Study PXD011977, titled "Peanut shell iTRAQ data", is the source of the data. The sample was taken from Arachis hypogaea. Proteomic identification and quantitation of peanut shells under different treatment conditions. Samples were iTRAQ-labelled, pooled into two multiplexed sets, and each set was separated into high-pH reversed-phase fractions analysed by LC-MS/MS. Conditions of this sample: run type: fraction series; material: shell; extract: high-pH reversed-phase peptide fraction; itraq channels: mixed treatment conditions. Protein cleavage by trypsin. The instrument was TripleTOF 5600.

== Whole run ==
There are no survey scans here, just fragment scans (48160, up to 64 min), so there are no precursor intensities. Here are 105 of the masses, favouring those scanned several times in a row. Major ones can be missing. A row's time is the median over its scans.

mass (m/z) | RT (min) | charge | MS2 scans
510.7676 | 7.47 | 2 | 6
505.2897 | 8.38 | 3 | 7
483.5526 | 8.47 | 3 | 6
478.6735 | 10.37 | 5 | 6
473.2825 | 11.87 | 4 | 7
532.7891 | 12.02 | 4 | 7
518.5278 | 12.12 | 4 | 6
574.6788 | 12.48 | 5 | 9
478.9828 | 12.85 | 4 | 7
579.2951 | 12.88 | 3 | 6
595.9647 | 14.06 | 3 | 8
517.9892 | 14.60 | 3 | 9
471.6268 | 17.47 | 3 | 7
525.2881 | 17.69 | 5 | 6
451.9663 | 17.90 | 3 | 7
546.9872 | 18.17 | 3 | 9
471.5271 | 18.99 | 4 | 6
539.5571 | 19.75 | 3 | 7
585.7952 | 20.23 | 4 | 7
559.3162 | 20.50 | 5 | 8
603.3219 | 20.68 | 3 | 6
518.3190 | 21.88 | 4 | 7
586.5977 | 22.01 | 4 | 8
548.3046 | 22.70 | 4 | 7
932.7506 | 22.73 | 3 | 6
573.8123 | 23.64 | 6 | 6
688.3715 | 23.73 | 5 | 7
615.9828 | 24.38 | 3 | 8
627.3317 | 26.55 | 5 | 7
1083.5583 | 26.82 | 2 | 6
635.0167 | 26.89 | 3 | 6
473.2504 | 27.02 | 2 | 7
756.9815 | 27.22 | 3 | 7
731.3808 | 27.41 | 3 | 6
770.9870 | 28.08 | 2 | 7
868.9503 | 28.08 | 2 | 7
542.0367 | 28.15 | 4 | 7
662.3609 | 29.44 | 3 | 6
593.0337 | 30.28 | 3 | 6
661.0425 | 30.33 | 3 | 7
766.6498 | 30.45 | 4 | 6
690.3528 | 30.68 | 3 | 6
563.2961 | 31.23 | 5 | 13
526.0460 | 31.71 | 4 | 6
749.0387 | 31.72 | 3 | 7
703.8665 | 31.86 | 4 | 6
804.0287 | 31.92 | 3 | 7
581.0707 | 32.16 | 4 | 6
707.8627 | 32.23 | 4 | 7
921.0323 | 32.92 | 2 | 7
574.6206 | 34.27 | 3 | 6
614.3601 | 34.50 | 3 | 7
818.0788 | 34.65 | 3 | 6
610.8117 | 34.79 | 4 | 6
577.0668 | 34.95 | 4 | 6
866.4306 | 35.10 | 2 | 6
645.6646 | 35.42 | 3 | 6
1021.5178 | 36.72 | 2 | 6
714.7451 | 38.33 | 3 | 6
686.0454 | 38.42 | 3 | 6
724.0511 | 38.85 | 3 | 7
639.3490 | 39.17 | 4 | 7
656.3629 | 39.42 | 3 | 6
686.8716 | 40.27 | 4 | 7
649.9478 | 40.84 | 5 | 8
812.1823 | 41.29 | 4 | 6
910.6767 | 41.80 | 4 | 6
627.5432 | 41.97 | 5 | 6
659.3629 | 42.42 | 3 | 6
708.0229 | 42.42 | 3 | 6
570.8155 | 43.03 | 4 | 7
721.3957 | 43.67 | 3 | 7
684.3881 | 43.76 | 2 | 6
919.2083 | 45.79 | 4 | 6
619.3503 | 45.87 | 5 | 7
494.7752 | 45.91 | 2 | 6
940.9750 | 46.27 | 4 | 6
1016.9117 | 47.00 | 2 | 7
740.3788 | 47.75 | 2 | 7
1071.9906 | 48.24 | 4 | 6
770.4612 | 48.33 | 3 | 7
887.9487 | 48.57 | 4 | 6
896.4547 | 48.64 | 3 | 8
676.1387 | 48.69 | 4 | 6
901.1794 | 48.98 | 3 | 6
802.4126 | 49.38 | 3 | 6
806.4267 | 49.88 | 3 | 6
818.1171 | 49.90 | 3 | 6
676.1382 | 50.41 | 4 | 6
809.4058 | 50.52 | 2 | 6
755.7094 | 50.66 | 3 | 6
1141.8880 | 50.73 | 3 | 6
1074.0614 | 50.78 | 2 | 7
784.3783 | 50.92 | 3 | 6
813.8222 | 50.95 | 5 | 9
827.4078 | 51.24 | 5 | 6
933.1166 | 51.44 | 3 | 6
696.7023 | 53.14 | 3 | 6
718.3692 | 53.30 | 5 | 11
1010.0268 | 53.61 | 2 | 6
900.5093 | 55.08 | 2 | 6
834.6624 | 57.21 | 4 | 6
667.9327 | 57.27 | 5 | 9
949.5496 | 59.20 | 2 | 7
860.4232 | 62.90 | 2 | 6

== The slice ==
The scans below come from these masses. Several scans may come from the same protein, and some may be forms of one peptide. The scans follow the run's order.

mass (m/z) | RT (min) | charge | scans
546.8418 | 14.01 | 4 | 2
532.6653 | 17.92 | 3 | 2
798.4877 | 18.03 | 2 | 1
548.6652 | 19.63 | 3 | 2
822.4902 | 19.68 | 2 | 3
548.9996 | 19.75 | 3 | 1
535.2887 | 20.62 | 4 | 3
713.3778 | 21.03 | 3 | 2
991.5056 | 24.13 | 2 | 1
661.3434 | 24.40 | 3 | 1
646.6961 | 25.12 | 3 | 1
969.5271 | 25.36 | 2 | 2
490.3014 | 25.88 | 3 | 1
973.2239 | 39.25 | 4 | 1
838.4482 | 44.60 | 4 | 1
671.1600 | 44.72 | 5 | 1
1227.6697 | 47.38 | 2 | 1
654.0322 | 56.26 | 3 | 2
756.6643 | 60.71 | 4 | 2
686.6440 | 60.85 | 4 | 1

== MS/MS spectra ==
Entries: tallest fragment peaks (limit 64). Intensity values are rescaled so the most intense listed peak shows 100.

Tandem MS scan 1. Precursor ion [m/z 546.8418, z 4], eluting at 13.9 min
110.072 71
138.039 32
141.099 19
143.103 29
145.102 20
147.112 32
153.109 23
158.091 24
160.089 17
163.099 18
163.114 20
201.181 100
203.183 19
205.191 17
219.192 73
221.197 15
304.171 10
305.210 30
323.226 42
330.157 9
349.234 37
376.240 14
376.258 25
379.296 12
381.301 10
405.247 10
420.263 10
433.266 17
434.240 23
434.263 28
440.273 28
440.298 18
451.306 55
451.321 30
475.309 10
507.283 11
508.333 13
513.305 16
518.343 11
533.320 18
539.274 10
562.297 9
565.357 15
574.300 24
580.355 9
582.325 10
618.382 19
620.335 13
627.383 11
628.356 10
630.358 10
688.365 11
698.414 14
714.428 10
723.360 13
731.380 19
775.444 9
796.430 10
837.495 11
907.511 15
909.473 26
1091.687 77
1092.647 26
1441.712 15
Ions assigned: none made
Potential peptides: unknown

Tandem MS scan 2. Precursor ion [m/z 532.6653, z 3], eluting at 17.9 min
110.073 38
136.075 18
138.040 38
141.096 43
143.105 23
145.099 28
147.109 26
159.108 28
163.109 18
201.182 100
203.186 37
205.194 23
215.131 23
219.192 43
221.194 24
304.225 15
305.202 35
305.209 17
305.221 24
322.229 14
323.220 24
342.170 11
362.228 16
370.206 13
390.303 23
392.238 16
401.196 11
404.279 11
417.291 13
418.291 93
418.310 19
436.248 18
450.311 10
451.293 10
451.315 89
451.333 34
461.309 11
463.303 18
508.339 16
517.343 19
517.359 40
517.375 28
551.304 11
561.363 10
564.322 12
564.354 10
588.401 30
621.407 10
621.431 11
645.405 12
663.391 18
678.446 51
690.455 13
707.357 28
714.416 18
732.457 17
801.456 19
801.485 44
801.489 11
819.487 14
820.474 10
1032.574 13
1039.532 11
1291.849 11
Ions assigned: 390.303 a(1); 418.291 b(1); 451.315 y(1); 517.359 b(2); 588.401 b(3); 621.431 y(3); 678.446 y(4); 732.457 b(5); 801.485 b(6)-H2O; 819.487 b(6)
Potential peptides: {"[iTRAQ8plex]-IVAGSSVGGLK[iTRAQ8plex]": "99%"}
Protein: mannitol dehydrogenase (Ahy_Scaffold1g107482, A0A444WW01)

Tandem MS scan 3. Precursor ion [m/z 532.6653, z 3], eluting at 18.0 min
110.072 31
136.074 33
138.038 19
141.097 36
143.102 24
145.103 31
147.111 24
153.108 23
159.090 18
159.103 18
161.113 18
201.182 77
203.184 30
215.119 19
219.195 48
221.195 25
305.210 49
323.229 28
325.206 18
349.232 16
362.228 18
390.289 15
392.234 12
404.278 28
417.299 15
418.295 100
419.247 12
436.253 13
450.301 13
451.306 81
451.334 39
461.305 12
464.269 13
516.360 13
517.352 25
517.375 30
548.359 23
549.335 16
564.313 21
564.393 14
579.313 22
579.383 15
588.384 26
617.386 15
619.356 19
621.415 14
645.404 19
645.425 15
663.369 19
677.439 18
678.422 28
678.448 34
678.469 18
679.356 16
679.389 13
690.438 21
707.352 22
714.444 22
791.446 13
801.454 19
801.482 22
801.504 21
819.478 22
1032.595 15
Same precursor as scan 2 and at about the same time. Shared peaks include scan 2's b(1), b(6) and y(4).
Ions assigned: 305.210 tag ion; 418.295 b(1); 564.393 y(2); 621.415 y(3); 645.425 b(4); 678.448 y(4); 714.444 b(5)-H2O; 801.482 b(6)-H2O; 819.478 b(6); 1032.595 b(9)
Potential peptides: {"[iTRAQ8plex]-IVAGSSVGGLK[iTRAQ8plex]": "99%"}
Protein: mannitol dehydrogenase (Ahy_Scaffold1g107482, A0A444WW01)

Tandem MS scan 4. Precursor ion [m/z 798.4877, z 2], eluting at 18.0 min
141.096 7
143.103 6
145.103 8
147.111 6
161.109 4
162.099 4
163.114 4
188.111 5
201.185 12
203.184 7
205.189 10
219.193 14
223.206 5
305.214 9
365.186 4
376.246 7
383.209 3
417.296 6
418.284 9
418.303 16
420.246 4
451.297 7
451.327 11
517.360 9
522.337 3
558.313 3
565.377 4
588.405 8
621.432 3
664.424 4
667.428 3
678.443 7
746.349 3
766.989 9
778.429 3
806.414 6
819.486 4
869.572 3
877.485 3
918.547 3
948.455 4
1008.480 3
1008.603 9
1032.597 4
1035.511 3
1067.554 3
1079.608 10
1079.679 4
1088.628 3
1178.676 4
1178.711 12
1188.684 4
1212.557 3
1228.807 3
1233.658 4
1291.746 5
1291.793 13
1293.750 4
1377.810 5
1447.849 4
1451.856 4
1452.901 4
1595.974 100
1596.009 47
The same neutral mass as scan 2, at another charge and at about the same time. Shared peaks include scan 2's b(2), b(3), b(6), y(3) and y(4).
Ions assigned: 305.214 tag ion; 418.303 b(1); 451.327 y(1); 517.360 b(2); 588.405 b(3); 621.432 y(3); 678.443 y(4); 819.486 b(6); 918.547 b(7); 1008.603 y(8); 1032.597 b(9); 1178.711 y(10); 1596.009 parent
Potential peptides: {"[iTRAQ8plex]-IVAGSSVGGLK[iTRAQ8plex]": "99%"}
Protein: mannitol dehydrogenase (Ahy_Scaffold1g107482, A0A444WW01)

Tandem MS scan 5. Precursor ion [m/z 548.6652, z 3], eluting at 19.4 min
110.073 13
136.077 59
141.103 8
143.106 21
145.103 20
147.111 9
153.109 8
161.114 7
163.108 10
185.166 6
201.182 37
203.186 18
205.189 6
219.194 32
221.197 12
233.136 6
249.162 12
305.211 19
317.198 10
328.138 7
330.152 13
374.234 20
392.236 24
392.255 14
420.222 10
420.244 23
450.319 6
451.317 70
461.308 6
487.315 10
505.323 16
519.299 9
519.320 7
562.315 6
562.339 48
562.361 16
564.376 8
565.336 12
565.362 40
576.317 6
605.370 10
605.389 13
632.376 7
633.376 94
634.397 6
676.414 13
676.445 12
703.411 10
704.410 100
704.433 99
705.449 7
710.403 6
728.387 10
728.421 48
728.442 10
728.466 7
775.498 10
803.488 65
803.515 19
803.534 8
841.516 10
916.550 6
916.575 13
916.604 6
Ions assigned: 136.077 immonium Y; 305.211 tag ion; 451.317 y(1); 487.315 b(2)-H2O; 505.323 b(2); 562.361 b(3); 565.362 y(2); 605.389 a(4); 633.376 b(4); 704.433 b(5); 728.421 y(3); 775.498 a(6); 803.488 b(6); 841.516 y(4); 916.575 b(7)
Potential peptides: {"[iTRAQ8plex]-SLGAAVIYNK[iTRAQ8plex]": "99%"}
Protein: Beta-galactosidase (Ahy_A09g041488, A0A445BCW3)

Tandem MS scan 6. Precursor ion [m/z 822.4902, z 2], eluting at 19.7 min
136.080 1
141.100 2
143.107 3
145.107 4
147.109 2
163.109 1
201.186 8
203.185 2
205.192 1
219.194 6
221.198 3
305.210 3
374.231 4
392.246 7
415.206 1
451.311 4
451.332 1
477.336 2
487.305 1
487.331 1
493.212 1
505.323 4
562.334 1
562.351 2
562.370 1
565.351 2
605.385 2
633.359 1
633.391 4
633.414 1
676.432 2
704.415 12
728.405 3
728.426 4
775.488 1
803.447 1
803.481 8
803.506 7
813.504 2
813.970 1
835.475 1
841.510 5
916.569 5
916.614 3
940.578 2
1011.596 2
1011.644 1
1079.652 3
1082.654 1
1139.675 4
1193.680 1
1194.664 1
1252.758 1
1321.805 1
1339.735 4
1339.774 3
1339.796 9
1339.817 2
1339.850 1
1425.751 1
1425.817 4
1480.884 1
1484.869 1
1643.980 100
Same neutral mass as scan 5, at another charge and at about the same time. Recurring here: that scan's b(3), b(4), b(6), b(7), y(1), y(2), y(3) and y(4).
Ions assigned: 392.246 b(1); 451.311 y(1); 477.336 a(2); 505.323 b(2); 562.351 b(3); 565.351 y(2); 633.391 b(4); 676.432 a(5); 704.415 b(5); 728.426 y(3); 803.481 b(6); 813.504 parent-H2O++; 841.510 y(4); 916.569 b(7); 940.578 y(5); 1011.596 y(6); 1079.652 b(8); 1082.654 y(7); 1139.675 y(8); 1193.680 b(9); 1252.758 y(9)
Potential peptides: {"[iTRAQ8plex]-SLGAAVIYNK[iTRAQ8plex]": "99%"}
Protein: Beta-galactosidase (Ahy_A09g041488, A0A445BCW3)

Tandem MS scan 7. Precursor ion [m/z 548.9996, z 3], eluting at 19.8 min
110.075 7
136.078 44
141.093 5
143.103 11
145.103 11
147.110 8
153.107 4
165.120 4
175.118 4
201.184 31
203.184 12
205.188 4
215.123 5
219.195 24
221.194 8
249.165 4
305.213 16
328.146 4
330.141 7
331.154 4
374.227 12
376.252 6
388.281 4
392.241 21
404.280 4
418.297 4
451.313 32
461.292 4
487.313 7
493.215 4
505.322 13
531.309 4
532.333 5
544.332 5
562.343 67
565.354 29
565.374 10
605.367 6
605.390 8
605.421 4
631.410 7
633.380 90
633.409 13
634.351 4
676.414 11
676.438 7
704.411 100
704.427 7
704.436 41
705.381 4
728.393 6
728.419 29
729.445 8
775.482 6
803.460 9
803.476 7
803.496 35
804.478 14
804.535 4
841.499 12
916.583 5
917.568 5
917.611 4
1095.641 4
Ions assigned: 136.078 immonium Y; 392.241 b(1); 451.313 y(1); 487.313 b(2)-H2O; 505.322 b(2); 544.332 b(3)-H2O; 562.343 b(3); 565.354 y(2); 605.390 a(4); 633.380 b(4); 704.427 b(5); 728.419 y(3); 803.496 b(6); 841.499 y(4)
Potential peptides: {"[iTRAQ8plex]-SLGAAVIYNK[iTRAQ8plex] with an M+1 precursor": "99%"}
Protein: Beta-galactosidase (Ahy_A09g041488, A0A445BCW3)

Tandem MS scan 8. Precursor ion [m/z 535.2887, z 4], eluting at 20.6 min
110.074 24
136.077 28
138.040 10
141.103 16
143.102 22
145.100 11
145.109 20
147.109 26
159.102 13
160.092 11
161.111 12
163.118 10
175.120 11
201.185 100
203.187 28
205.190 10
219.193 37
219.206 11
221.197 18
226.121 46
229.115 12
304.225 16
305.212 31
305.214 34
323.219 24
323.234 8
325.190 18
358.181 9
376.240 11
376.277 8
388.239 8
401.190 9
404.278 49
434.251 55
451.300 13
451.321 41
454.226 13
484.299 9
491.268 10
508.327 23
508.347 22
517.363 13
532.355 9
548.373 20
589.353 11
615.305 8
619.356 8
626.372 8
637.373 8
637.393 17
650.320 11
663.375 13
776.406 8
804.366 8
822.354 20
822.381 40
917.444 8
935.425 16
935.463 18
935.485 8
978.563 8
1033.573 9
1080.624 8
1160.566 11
Ions assigned: 305.212 tag ion; 434.251 b(1); 451.321 y(1); 508.347 y(2); 619.356 y(3)-H2O; 637.373 y(3); 650.320 b(3); 804.366 b(5)-H2O; 822.381 b(5); 917.444 b(6)-H2O; 935.463 b(6); 978.563 y(6); 1160.566 b(8)
Potential peptides: {"[iTRAQ8plex]-ETN[Deamidated]GDLPQVEIEGK[iTRAQ8plex]": "95%"}
Protein: WIT1/2 N-terminal helical bundle domain-containing protein (Ahy_A03g016214, A0A445E2K3)

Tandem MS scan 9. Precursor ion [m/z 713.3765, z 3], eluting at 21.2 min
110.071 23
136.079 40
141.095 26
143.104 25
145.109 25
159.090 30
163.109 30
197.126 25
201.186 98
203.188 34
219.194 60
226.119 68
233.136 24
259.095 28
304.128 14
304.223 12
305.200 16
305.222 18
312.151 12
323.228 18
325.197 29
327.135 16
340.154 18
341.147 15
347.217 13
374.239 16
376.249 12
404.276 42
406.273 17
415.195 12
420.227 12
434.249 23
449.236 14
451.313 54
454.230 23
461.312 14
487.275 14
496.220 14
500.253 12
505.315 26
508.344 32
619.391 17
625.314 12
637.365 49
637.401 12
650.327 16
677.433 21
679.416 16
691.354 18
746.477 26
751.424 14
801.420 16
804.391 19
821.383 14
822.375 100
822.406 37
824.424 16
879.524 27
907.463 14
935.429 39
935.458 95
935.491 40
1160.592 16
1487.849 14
The same neutral mass as scan 8, in a different charge state. The peaks in common include scan 8's b(1), b(3), b(5), b(6), b(8), y(1) and y(2).
Ions assigned: 434.249 b(1); 451.313 y(1); 454.230 int(DLPQ); 508.344 y(2); 650.327 b(3); 822.375 b(5); 879.524 y(5); 907.463 a(6); 935.458 b(6); 1160.592 b(8)
Potential peptides: {"[iTRAQ8plex]-ETN[Deamidated]GDLPQVEIEGK[iTRAQ8plex]": "98%"}
Protein: WIT1/2 N-terminal helical bundle domain-containing protein (Ahy_A03g016214, A0A445E2K3)

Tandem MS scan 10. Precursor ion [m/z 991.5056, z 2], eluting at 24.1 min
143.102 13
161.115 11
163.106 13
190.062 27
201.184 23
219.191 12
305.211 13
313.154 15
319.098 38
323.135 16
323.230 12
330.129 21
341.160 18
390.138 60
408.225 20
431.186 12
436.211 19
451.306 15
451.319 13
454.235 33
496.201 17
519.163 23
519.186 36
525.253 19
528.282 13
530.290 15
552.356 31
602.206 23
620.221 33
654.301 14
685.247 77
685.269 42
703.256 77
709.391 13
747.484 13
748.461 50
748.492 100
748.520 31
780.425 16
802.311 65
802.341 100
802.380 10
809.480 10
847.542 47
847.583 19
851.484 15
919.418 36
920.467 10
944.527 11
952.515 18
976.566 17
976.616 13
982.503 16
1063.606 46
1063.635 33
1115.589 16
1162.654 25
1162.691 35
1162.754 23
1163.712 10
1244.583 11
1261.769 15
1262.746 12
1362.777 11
Ions assigned: 305.211 tag ion; 319.098 b(2); 330.129 int(EAE); 390.138 b(3); 451.319 y(1); 552.356 y(2); 602.206 b(5)-H2O; 620.221 b(5); 703.256 b(6)-H2O; 748.492 y(4); 802.341 b(7)-H2O; 847.542 y(5); 919.418 b(8); 976.616 y(6); 982.503 parent-H2O++; 1063.635 y(7); 1162.691 y(8); 1261.769 y(9)
Potential peptides: {"[Acetyl]-M[Oxidation]EAETTVVSEVPVTK[iTRAQ8plex]": "99%"}
Protein: WIT1/2 N-terminal helical bundle domain-containing protein (Ahy_A03g016214, A0A445E2K3)

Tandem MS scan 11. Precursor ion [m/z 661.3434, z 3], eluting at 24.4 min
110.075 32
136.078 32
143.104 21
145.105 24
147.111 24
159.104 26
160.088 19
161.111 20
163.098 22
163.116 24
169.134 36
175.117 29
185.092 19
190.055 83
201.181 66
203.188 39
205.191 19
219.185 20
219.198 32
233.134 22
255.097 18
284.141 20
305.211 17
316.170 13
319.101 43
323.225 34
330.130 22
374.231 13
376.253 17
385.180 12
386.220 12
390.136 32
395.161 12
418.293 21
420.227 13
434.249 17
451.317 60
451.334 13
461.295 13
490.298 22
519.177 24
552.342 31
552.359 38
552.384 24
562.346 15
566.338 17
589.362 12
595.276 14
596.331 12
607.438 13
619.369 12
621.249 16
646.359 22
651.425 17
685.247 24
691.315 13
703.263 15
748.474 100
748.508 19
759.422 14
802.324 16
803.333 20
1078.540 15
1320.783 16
The same neutral mass as scan 10, at another charge and at about the same time. Recurring here: scan 10's b(2), b(3), y(1), y(2) and y(4).
Ions assigned: 190.055 b(1); 255.097 b(2)-CH4SO; 305.211 tag ion; 319.101 b(2); 330.130 int(EAE); 390.136 b(3); 451.317 y(1); 519.177 b(4); 552.359 y(2); 651.425 y(3); 703.263 b(6)-H2O; 748.474 y(4); 802.324 b(7)-H2O
Potential peptides: {"[Acetyl]-M[Oxidation]EAETTVVSEVPVTK[iTRAQ8plex]": "99%"}
Protein: WIT1/2 N-terminal helical bundle domain-containing protein (Ahy_A03g016214, A0A445E2K3)

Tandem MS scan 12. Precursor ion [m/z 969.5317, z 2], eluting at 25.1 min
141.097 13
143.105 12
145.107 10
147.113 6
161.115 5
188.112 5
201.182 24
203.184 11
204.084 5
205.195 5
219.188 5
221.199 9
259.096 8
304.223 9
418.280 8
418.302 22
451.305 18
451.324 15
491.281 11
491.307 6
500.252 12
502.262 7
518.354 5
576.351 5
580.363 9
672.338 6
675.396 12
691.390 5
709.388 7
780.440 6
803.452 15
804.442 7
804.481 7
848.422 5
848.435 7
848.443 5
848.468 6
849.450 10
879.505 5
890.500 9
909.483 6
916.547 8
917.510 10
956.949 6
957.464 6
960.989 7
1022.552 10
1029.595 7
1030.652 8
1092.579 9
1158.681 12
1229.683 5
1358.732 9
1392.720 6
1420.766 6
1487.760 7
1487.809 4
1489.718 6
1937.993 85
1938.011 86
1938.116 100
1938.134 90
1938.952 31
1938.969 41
Ions assigned: 418.302 b(1); 451.324 y(1); 518.354 a(2); 580.363 y(2); 675.396 b(3); 691.390 y(3)-H2O; 780.440 y(4); 803.452 b(4); 909.483 y(5); 916.547 b(5); 1022.552 y(6); 1158.681 b(7); 1229.683 b(8); 1358.732 b(9); 1487.809 b(10)
Potential peptides: {"[iTRAQ8plex]-LQEQIIEAEEK[iTRAQ8plex]": "90%"}
Protein: WIT1/2 N-terminal helical bundle domain-containing protein (Ahy_A03g016214, A0A445E2K3)

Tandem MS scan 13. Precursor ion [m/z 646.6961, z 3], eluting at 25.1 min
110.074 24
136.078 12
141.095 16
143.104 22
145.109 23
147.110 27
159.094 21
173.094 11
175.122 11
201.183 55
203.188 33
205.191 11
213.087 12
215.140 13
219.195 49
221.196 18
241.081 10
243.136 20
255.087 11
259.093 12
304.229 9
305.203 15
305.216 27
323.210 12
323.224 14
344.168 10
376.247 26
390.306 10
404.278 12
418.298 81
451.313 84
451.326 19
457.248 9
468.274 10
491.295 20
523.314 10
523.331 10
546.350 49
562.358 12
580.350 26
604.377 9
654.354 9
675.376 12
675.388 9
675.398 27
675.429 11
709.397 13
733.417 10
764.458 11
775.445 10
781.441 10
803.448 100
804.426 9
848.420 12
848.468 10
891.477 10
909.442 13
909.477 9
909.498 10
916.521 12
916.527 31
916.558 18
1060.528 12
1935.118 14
The same neutral mass as scan 12, at another charge and at about the same time. The peaks in common include scan 12's b(1), b(3), b(4), b(5), y(1), y(2) and y(5).
Ions assigned: 390.306 a(1); 418.298 b(1); 451.313 y(1); 546.350 b(2); 580.350 y(2); 675.398 b(3); 709.397 y(3); 803.448 b(4); 891.477 y(5)-H2O; 909.477 y(5); 916.527 b(5)
Potential peptides: {"[iTRAQ8plex]-LQEQIIEAEEK[iTRAQ8plex]": "99%"}
Protein: WIT1/2 N-terminal helical bundle domain-containing protein (Ahy_A03g016214, A0A445E2K3)

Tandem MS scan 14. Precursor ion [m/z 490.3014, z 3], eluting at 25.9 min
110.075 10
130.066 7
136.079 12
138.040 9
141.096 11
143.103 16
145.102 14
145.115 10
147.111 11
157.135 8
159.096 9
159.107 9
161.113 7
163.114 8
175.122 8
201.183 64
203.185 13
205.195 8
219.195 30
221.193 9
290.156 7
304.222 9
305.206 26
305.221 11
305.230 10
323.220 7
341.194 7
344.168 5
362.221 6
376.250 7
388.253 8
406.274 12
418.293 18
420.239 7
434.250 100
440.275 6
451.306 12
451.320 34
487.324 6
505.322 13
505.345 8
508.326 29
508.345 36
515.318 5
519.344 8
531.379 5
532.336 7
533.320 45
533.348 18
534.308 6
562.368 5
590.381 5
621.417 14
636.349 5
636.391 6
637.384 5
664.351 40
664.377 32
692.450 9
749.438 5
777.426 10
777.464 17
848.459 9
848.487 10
Ions assigned: 434.250 b(1); 451.320 y(1); 505.322 a(2); 508.345 y(2); 515.318 b(2)-H2O; 533.320 b(2); 621.417 y(3); 664.351 b(3); 692.450 y(4); 777.426 b(4); 848.487 b(5)
Potential peptides: {"[iTRAQ8plex]-EVMLALGK[iTRAQ8plex]": "99%"}
Protein: glyoxylate reductase (NADP(+)) (Ahy_A09g046226, A0A445BPA9)

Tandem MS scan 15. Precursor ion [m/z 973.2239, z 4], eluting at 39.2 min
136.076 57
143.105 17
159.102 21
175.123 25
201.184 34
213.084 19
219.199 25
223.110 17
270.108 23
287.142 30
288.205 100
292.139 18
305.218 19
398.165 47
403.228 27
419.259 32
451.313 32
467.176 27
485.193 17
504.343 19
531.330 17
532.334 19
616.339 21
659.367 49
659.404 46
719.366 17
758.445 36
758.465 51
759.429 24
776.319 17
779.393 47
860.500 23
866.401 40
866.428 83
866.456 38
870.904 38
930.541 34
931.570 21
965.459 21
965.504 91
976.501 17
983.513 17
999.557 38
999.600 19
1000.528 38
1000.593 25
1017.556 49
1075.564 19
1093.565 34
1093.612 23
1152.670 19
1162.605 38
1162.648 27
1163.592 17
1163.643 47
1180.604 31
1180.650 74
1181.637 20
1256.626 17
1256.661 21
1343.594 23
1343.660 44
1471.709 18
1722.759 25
Ions assigned: none made
Potential peptides: not identified

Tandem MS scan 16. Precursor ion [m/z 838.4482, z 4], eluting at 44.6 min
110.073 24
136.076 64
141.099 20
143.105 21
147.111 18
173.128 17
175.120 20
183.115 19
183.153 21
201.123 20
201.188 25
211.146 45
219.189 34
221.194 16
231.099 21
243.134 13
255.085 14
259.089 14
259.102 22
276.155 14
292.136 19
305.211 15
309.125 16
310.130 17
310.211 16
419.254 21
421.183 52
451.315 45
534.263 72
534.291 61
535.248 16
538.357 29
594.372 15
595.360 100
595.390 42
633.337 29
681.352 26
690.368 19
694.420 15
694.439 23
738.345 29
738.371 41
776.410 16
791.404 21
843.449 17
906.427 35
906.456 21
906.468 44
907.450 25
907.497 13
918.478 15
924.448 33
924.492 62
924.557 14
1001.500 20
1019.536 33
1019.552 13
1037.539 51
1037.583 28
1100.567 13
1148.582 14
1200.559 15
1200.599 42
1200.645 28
Ions assigned: 110.073 immonium H; 136.076 immonium Y; 305.211 tag ion; 310.211 int(PLV); 419.254 b(1); 421.183 int(PGHE); 451.315 y(1); 534.263 int(PGHEI); 534.291 b(2); 538.357 y(2); 595.360 y(3); 633.337 int(PGHEIV); 681.352 b(3); 694.439 y(4); 738.371 b(4); 906.456 b(6)-H2O; 907.450 b(6)-NH3; 907.497 y(6)-NH3; 1019.552 b(7)-H2O; 1037.539 b(7); 1200.599 b(8)
Potential peptides: {"[iTRAQ8plex]-NDFGVSIYPLVPGHEIVGEVTEVGSK[iTRAQ8plex]": "90%"}
Protein: mannitol dehydrogenase (Ahy_Scaffold1g107482, A0A444WW01)

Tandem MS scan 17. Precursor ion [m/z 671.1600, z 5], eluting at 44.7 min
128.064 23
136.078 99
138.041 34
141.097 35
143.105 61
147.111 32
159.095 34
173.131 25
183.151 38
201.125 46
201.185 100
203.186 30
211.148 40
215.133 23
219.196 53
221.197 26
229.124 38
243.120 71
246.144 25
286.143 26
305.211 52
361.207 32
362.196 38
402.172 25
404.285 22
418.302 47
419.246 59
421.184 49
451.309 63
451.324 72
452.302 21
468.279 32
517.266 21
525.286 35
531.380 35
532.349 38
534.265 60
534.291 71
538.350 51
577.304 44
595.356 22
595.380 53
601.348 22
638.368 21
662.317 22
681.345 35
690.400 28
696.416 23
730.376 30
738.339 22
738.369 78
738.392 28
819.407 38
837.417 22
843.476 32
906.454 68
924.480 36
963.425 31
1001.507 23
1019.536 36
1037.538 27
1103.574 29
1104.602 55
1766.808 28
Ions assigned: 136.078 immonium Y; 421.184 int(PGHE); 451.324 y(1); 517.266 b(2)-NH3; 534.265 int(PGHEI); 534.291 b(2); 538.350 y(2); 595.380 y(3); 601.348 int(PLVPGH); 681.345 b(3); 738.369 b(4); 906.454 b(6)-H2O; 924.480 b(6); 1019.536 b(7)-H2O; 1037.538 b(7)
Potential peptides: {"[iTRAQ8plex]-NDFGVSIYPLVPGHEIVGEVTEVGSK[iTRAQ8plex] with an M+1 precursor": "90%"}
Protein: mannitol dehydrogenase (Ahy_Scaffold1g107482, A0A444WW01)

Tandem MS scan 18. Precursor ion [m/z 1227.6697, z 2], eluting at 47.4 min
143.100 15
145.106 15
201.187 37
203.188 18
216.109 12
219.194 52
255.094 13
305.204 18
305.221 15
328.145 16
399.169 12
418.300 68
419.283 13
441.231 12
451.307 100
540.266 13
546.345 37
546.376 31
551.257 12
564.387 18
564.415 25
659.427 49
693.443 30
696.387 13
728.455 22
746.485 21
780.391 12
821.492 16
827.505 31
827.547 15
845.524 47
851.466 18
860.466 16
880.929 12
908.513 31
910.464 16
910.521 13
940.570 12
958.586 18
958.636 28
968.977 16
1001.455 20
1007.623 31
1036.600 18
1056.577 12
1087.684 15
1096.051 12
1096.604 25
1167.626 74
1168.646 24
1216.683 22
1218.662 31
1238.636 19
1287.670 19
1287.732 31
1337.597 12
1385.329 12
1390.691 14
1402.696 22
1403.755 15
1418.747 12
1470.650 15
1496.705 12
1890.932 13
Ions assigned: 418.300 b(1); 451.307 y(1); 546.345 b(2); 659.427 b(3); 693.443 y(3); 728.455 b(4)-H2O; 746.485 b(4); 821.492 y(4); 845.524 b(5); 908.513 y(5); 958.636 b(6); 1036.600 y(6); 1087.684 b(7); 1167.626 y(7); 1216.683 b(8); 1218.662 parent-H2O++; 1287.732 b(9); 1890.932 b(14)
Potential peptides: {"[iTRAQ8plex]-LQLSVLEEAMQSQELK[iTRAQ8plex]": "99%"}
Protein: WIT1/2 N-terminal helical bundle domain-containing protein (Ahy_A03g016214, A0A445E2K3)

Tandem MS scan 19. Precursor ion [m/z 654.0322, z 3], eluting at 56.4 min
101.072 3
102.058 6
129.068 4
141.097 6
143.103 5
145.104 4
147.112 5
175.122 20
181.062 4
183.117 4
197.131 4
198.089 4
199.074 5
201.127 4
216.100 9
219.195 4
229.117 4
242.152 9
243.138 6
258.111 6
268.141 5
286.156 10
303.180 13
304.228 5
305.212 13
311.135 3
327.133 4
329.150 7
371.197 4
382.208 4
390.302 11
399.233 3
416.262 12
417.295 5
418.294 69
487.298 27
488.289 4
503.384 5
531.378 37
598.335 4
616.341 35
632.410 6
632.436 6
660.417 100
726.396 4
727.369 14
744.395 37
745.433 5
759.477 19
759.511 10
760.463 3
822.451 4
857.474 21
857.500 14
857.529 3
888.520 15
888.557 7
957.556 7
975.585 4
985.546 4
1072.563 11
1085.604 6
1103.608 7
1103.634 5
Ions assigned: 101.072 immonium Q; 175.122 y(1); 229.117 int(EV); 286.156 y(2)-NH3; 303.180 y(2); 305.212 tag ion; 390.302 a(1); 399.233 y(3)-NH3; 416.262 y(3); 418.294 b(1); 487.298 y(4); 503.384 a(2); 531.378 b(2); 598.335 y(5)-H2O; 616.341 y(5); 632.436 a(3); 660.417 b(3); 726.396 y(6)-H2O; 727.369 y(6)-NH3; 744.395 y(6); 759.477 b(4); 857.474 y(7); 888.520 b(5); 957.556 b(6)-H2O; 975.585 b(6); 985.546 y(8); 1072.563 y(9); 1085.604 b(7)-H2O; 1103.634 b(7)
Potential peptides: {"[iTRAQ8plex]-ILEVESQLQEALQR": "99%"}
Protein: WIT1/2 N-terminal helical bundle domain-containing protein (Ahy_A03g016214, A0A445E2K3)

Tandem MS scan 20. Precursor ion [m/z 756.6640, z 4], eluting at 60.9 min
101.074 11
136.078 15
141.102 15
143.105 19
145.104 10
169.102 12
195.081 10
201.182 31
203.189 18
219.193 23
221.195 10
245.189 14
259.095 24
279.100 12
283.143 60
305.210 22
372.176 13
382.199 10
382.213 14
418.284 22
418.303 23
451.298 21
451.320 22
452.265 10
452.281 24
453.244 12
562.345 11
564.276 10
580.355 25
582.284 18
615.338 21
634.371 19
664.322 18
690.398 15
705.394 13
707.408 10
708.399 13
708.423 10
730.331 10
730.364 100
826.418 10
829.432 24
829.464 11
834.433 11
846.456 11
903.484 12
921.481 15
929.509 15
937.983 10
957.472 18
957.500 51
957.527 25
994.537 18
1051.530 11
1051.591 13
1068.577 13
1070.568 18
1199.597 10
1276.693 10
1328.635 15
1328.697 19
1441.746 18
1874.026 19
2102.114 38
Ions assigned: 305.210 tag ion; 418.303 b(1); 451.320 y(1); 562.345 y(2)-H2O; 580.355 y(2); 634.371 b(3); 690.398 y(3)-H2O; 708.423 y(3); 903.484 b(6)-H2O; 921.481 b(6); 929.509 b(14)-NH3++; 994.537 b(15)++; 1276.693 b(9); 2102.114 b(16)
Potential peptides: {"[iTRAQ8plex]-LSEAESLLEIVRDDLNLTQEK[iTRAQ8plex]": "90%"}
Protein: WIT1/2 N-terminal helical bundle domain-containing protein (Ahy_A03g016214, A0A445E2K3)

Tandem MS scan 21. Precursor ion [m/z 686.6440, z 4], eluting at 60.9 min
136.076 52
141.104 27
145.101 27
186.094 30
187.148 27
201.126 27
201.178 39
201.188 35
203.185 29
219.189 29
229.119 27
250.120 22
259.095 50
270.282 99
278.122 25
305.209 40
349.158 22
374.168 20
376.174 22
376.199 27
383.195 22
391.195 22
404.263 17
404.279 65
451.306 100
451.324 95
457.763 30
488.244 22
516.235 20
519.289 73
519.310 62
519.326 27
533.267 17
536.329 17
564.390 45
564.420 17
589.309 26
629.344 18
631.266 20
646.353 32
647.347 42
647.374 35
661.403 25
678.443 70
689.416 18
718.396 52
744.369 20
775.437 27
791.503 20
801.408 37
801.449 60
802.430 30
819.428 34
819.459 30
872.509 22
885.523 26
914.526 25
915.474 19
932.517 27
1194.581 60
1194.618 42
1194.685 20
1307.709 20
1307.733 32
Ions assigned: 136.076 immonium Y; 305.209 tag ion; 391.195 int(NYL); 404.279 b(1); 451.324 y(1); 519.310 b(2); 629.344 b(3)-H2O; 647.374 b(3); 678.443 y(3); 718.396 b(4); 801.449 b(5)-H2O; 802.430 b(5)-NH3; 819.459 b(5); 914.526 b(6)-H2O; 932.517 b(6); 1194.618 b(8); 1307.709 b(9)
Potential peptides: {"[iTRAQ8plex]-VDQATLFDLILAANYLNIK[iTRAQ8plex]": "99%"}
Protein: SKP1-like protein (Ahy_B01g051516, A0A445AM25)

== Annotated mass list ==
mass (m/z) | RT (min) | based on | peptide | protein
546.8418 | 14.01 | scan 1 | unlabelled | -
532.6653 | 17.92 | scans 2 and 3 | [iTRAQ8plex]-IVAGSSVGGLK[iTRAQ8plex] | mannitol dehydrogenase (A0A444WW01)
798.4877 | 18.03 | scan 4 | [iTRAQ8plex]-IVAGSSVGGLK[iTRAQ8plex] | mannitol dehydrogenase (A0A444WW01)
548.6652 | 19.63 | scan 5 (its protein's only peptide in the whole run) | [iTRAQ8plex]-SLGAAVIYNK[iTRAQ8plex] | Beta-galactosidase (A0A445BCW3) (rests on one peptide)
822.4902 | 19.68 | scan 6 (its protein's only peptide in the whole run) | [iTRAQ8plex]-SLGAAVIYNK[iTRAQ8plex] | Beta-galactosidase (A0A445BCW3) (rests on one peptide)
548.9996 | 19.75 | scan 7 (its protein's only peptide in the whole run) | [iTRAQ8plex]-SLGAAVIYNK[iTRAQ8plex] with an M+1 precursor | Beta-galactosidase (A0A445BCW3) (rests on one peptide)
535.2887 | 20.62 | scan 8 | [iTRAQ8plex]-ETN[Deamidated]GDLPQVEIEGK[iTRAQ8plex] | WIT1/2 N-terminal helical bundle domain-containing protein (A0A445E2K3)
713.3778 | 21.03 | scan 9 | [iTRAQ8plex]-ETN[Deamidated]GDLPQVEIEGK[iTRAQ8plex] | WIT1/2 N-terminal helical bundle domain-containing protein (A0A445E2K3)
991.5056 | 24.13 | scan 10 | [Acetyl]-M[Oxidation]EAETTVVSEVPVTK[iTRAQ8plex] | WIT1/2 N-terminal helical bundle domain-containing protein (A0A445E2K3)
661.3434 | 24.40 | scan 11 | [Acetyl]-M[Oxidation]EAETTVVSEVPVTK[iTRAQ8plex] | WIT1/2 N-terminal helical bundle domain-containing protein (A0A445E2K3)
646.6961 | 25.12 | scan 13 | [iTRAQ8plex]-LQEQIIEAEEK[iTRAQ8plex] | WIT1/2 N-terminal helical bundle domain-containing protein (A0A445E2K3)
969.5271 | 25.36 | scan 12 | [iTRAQ8plex]-LQEQIIEAEEK[iTRAQ8plex] | WIT1/2 N-terminal helical bundle domain-containing protein (A0A445E2K3)
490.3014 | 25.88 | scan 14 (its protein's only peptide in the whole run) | [iTRAQ8plex]-EVMLALGK[iTRAQ8plex] | glyoxylate reductase (NADP(+)) (A0A445BPA9) (rests on one peptide)
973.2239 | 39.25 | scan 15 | unlabelled | -
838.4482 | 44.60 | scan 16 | [iTRAQ8plex]-NDFGVSIYPLVPGHEIVGEVTEVGSK[iTRAQ8plex] | mannitol dehydrogenase (A0A444WW01)
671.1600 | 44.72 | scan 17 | [iTRAQ8plex]-NDFGVSIYPLVPGHEIVGEVTEVGSK[iTRAQ8plex] with an M+1 precursor | mannitol dehydrogenase (A0A444WW01)
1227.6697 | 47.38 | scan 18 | [iTRAQ8plex]-LQLSVLEEAMQSQELK[iTRAQ8plex] | WIT1/2 N-terminal helical bundle domain-containing protein (A0A445E2K3)
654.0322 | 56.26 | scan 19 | [iTRAQ8plex]-ILEVESQLQEALQR | WIT1/2 N-terminal helical bundle domain-containing protein (A0A445E2K3)
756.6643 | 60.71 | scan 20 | [iTRAQ8plex]-LSEAESLLEIVRDDLNLTQEK[iTRAQ8plex] | WIT1/2 N-terminal helical bundle domain-containing protein (A0A445E2K3)
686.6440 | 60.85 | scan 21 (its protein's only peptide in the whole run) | [iTRAQ8plex]-VDQATLFDLILAANYLNIK[iTRAQ8plex] | SKP1-like protein (A0A445AM25) (rests on one peptide)

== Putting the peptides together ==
- Scans 2, 3, 4, 16 and 17: 2 peptides of mannitol dehydrogenase (Ahy_Scaffold1g107482, A0A444WW01). These scans cover residues 60-85 and 297-307 of its 361 residues.
- Scans 8, 9, 10, 11, 12, 13, 18, 19 and 20: 6 peptides of WIT1/2 N-terminal helical bundle domain-containing protein (Ahy_A03g016214, A0A445E2K3). These scans cover residues 1-15, 29-42, 137-147, 150-165, 718-738 and 939-952 of its 1357 residues.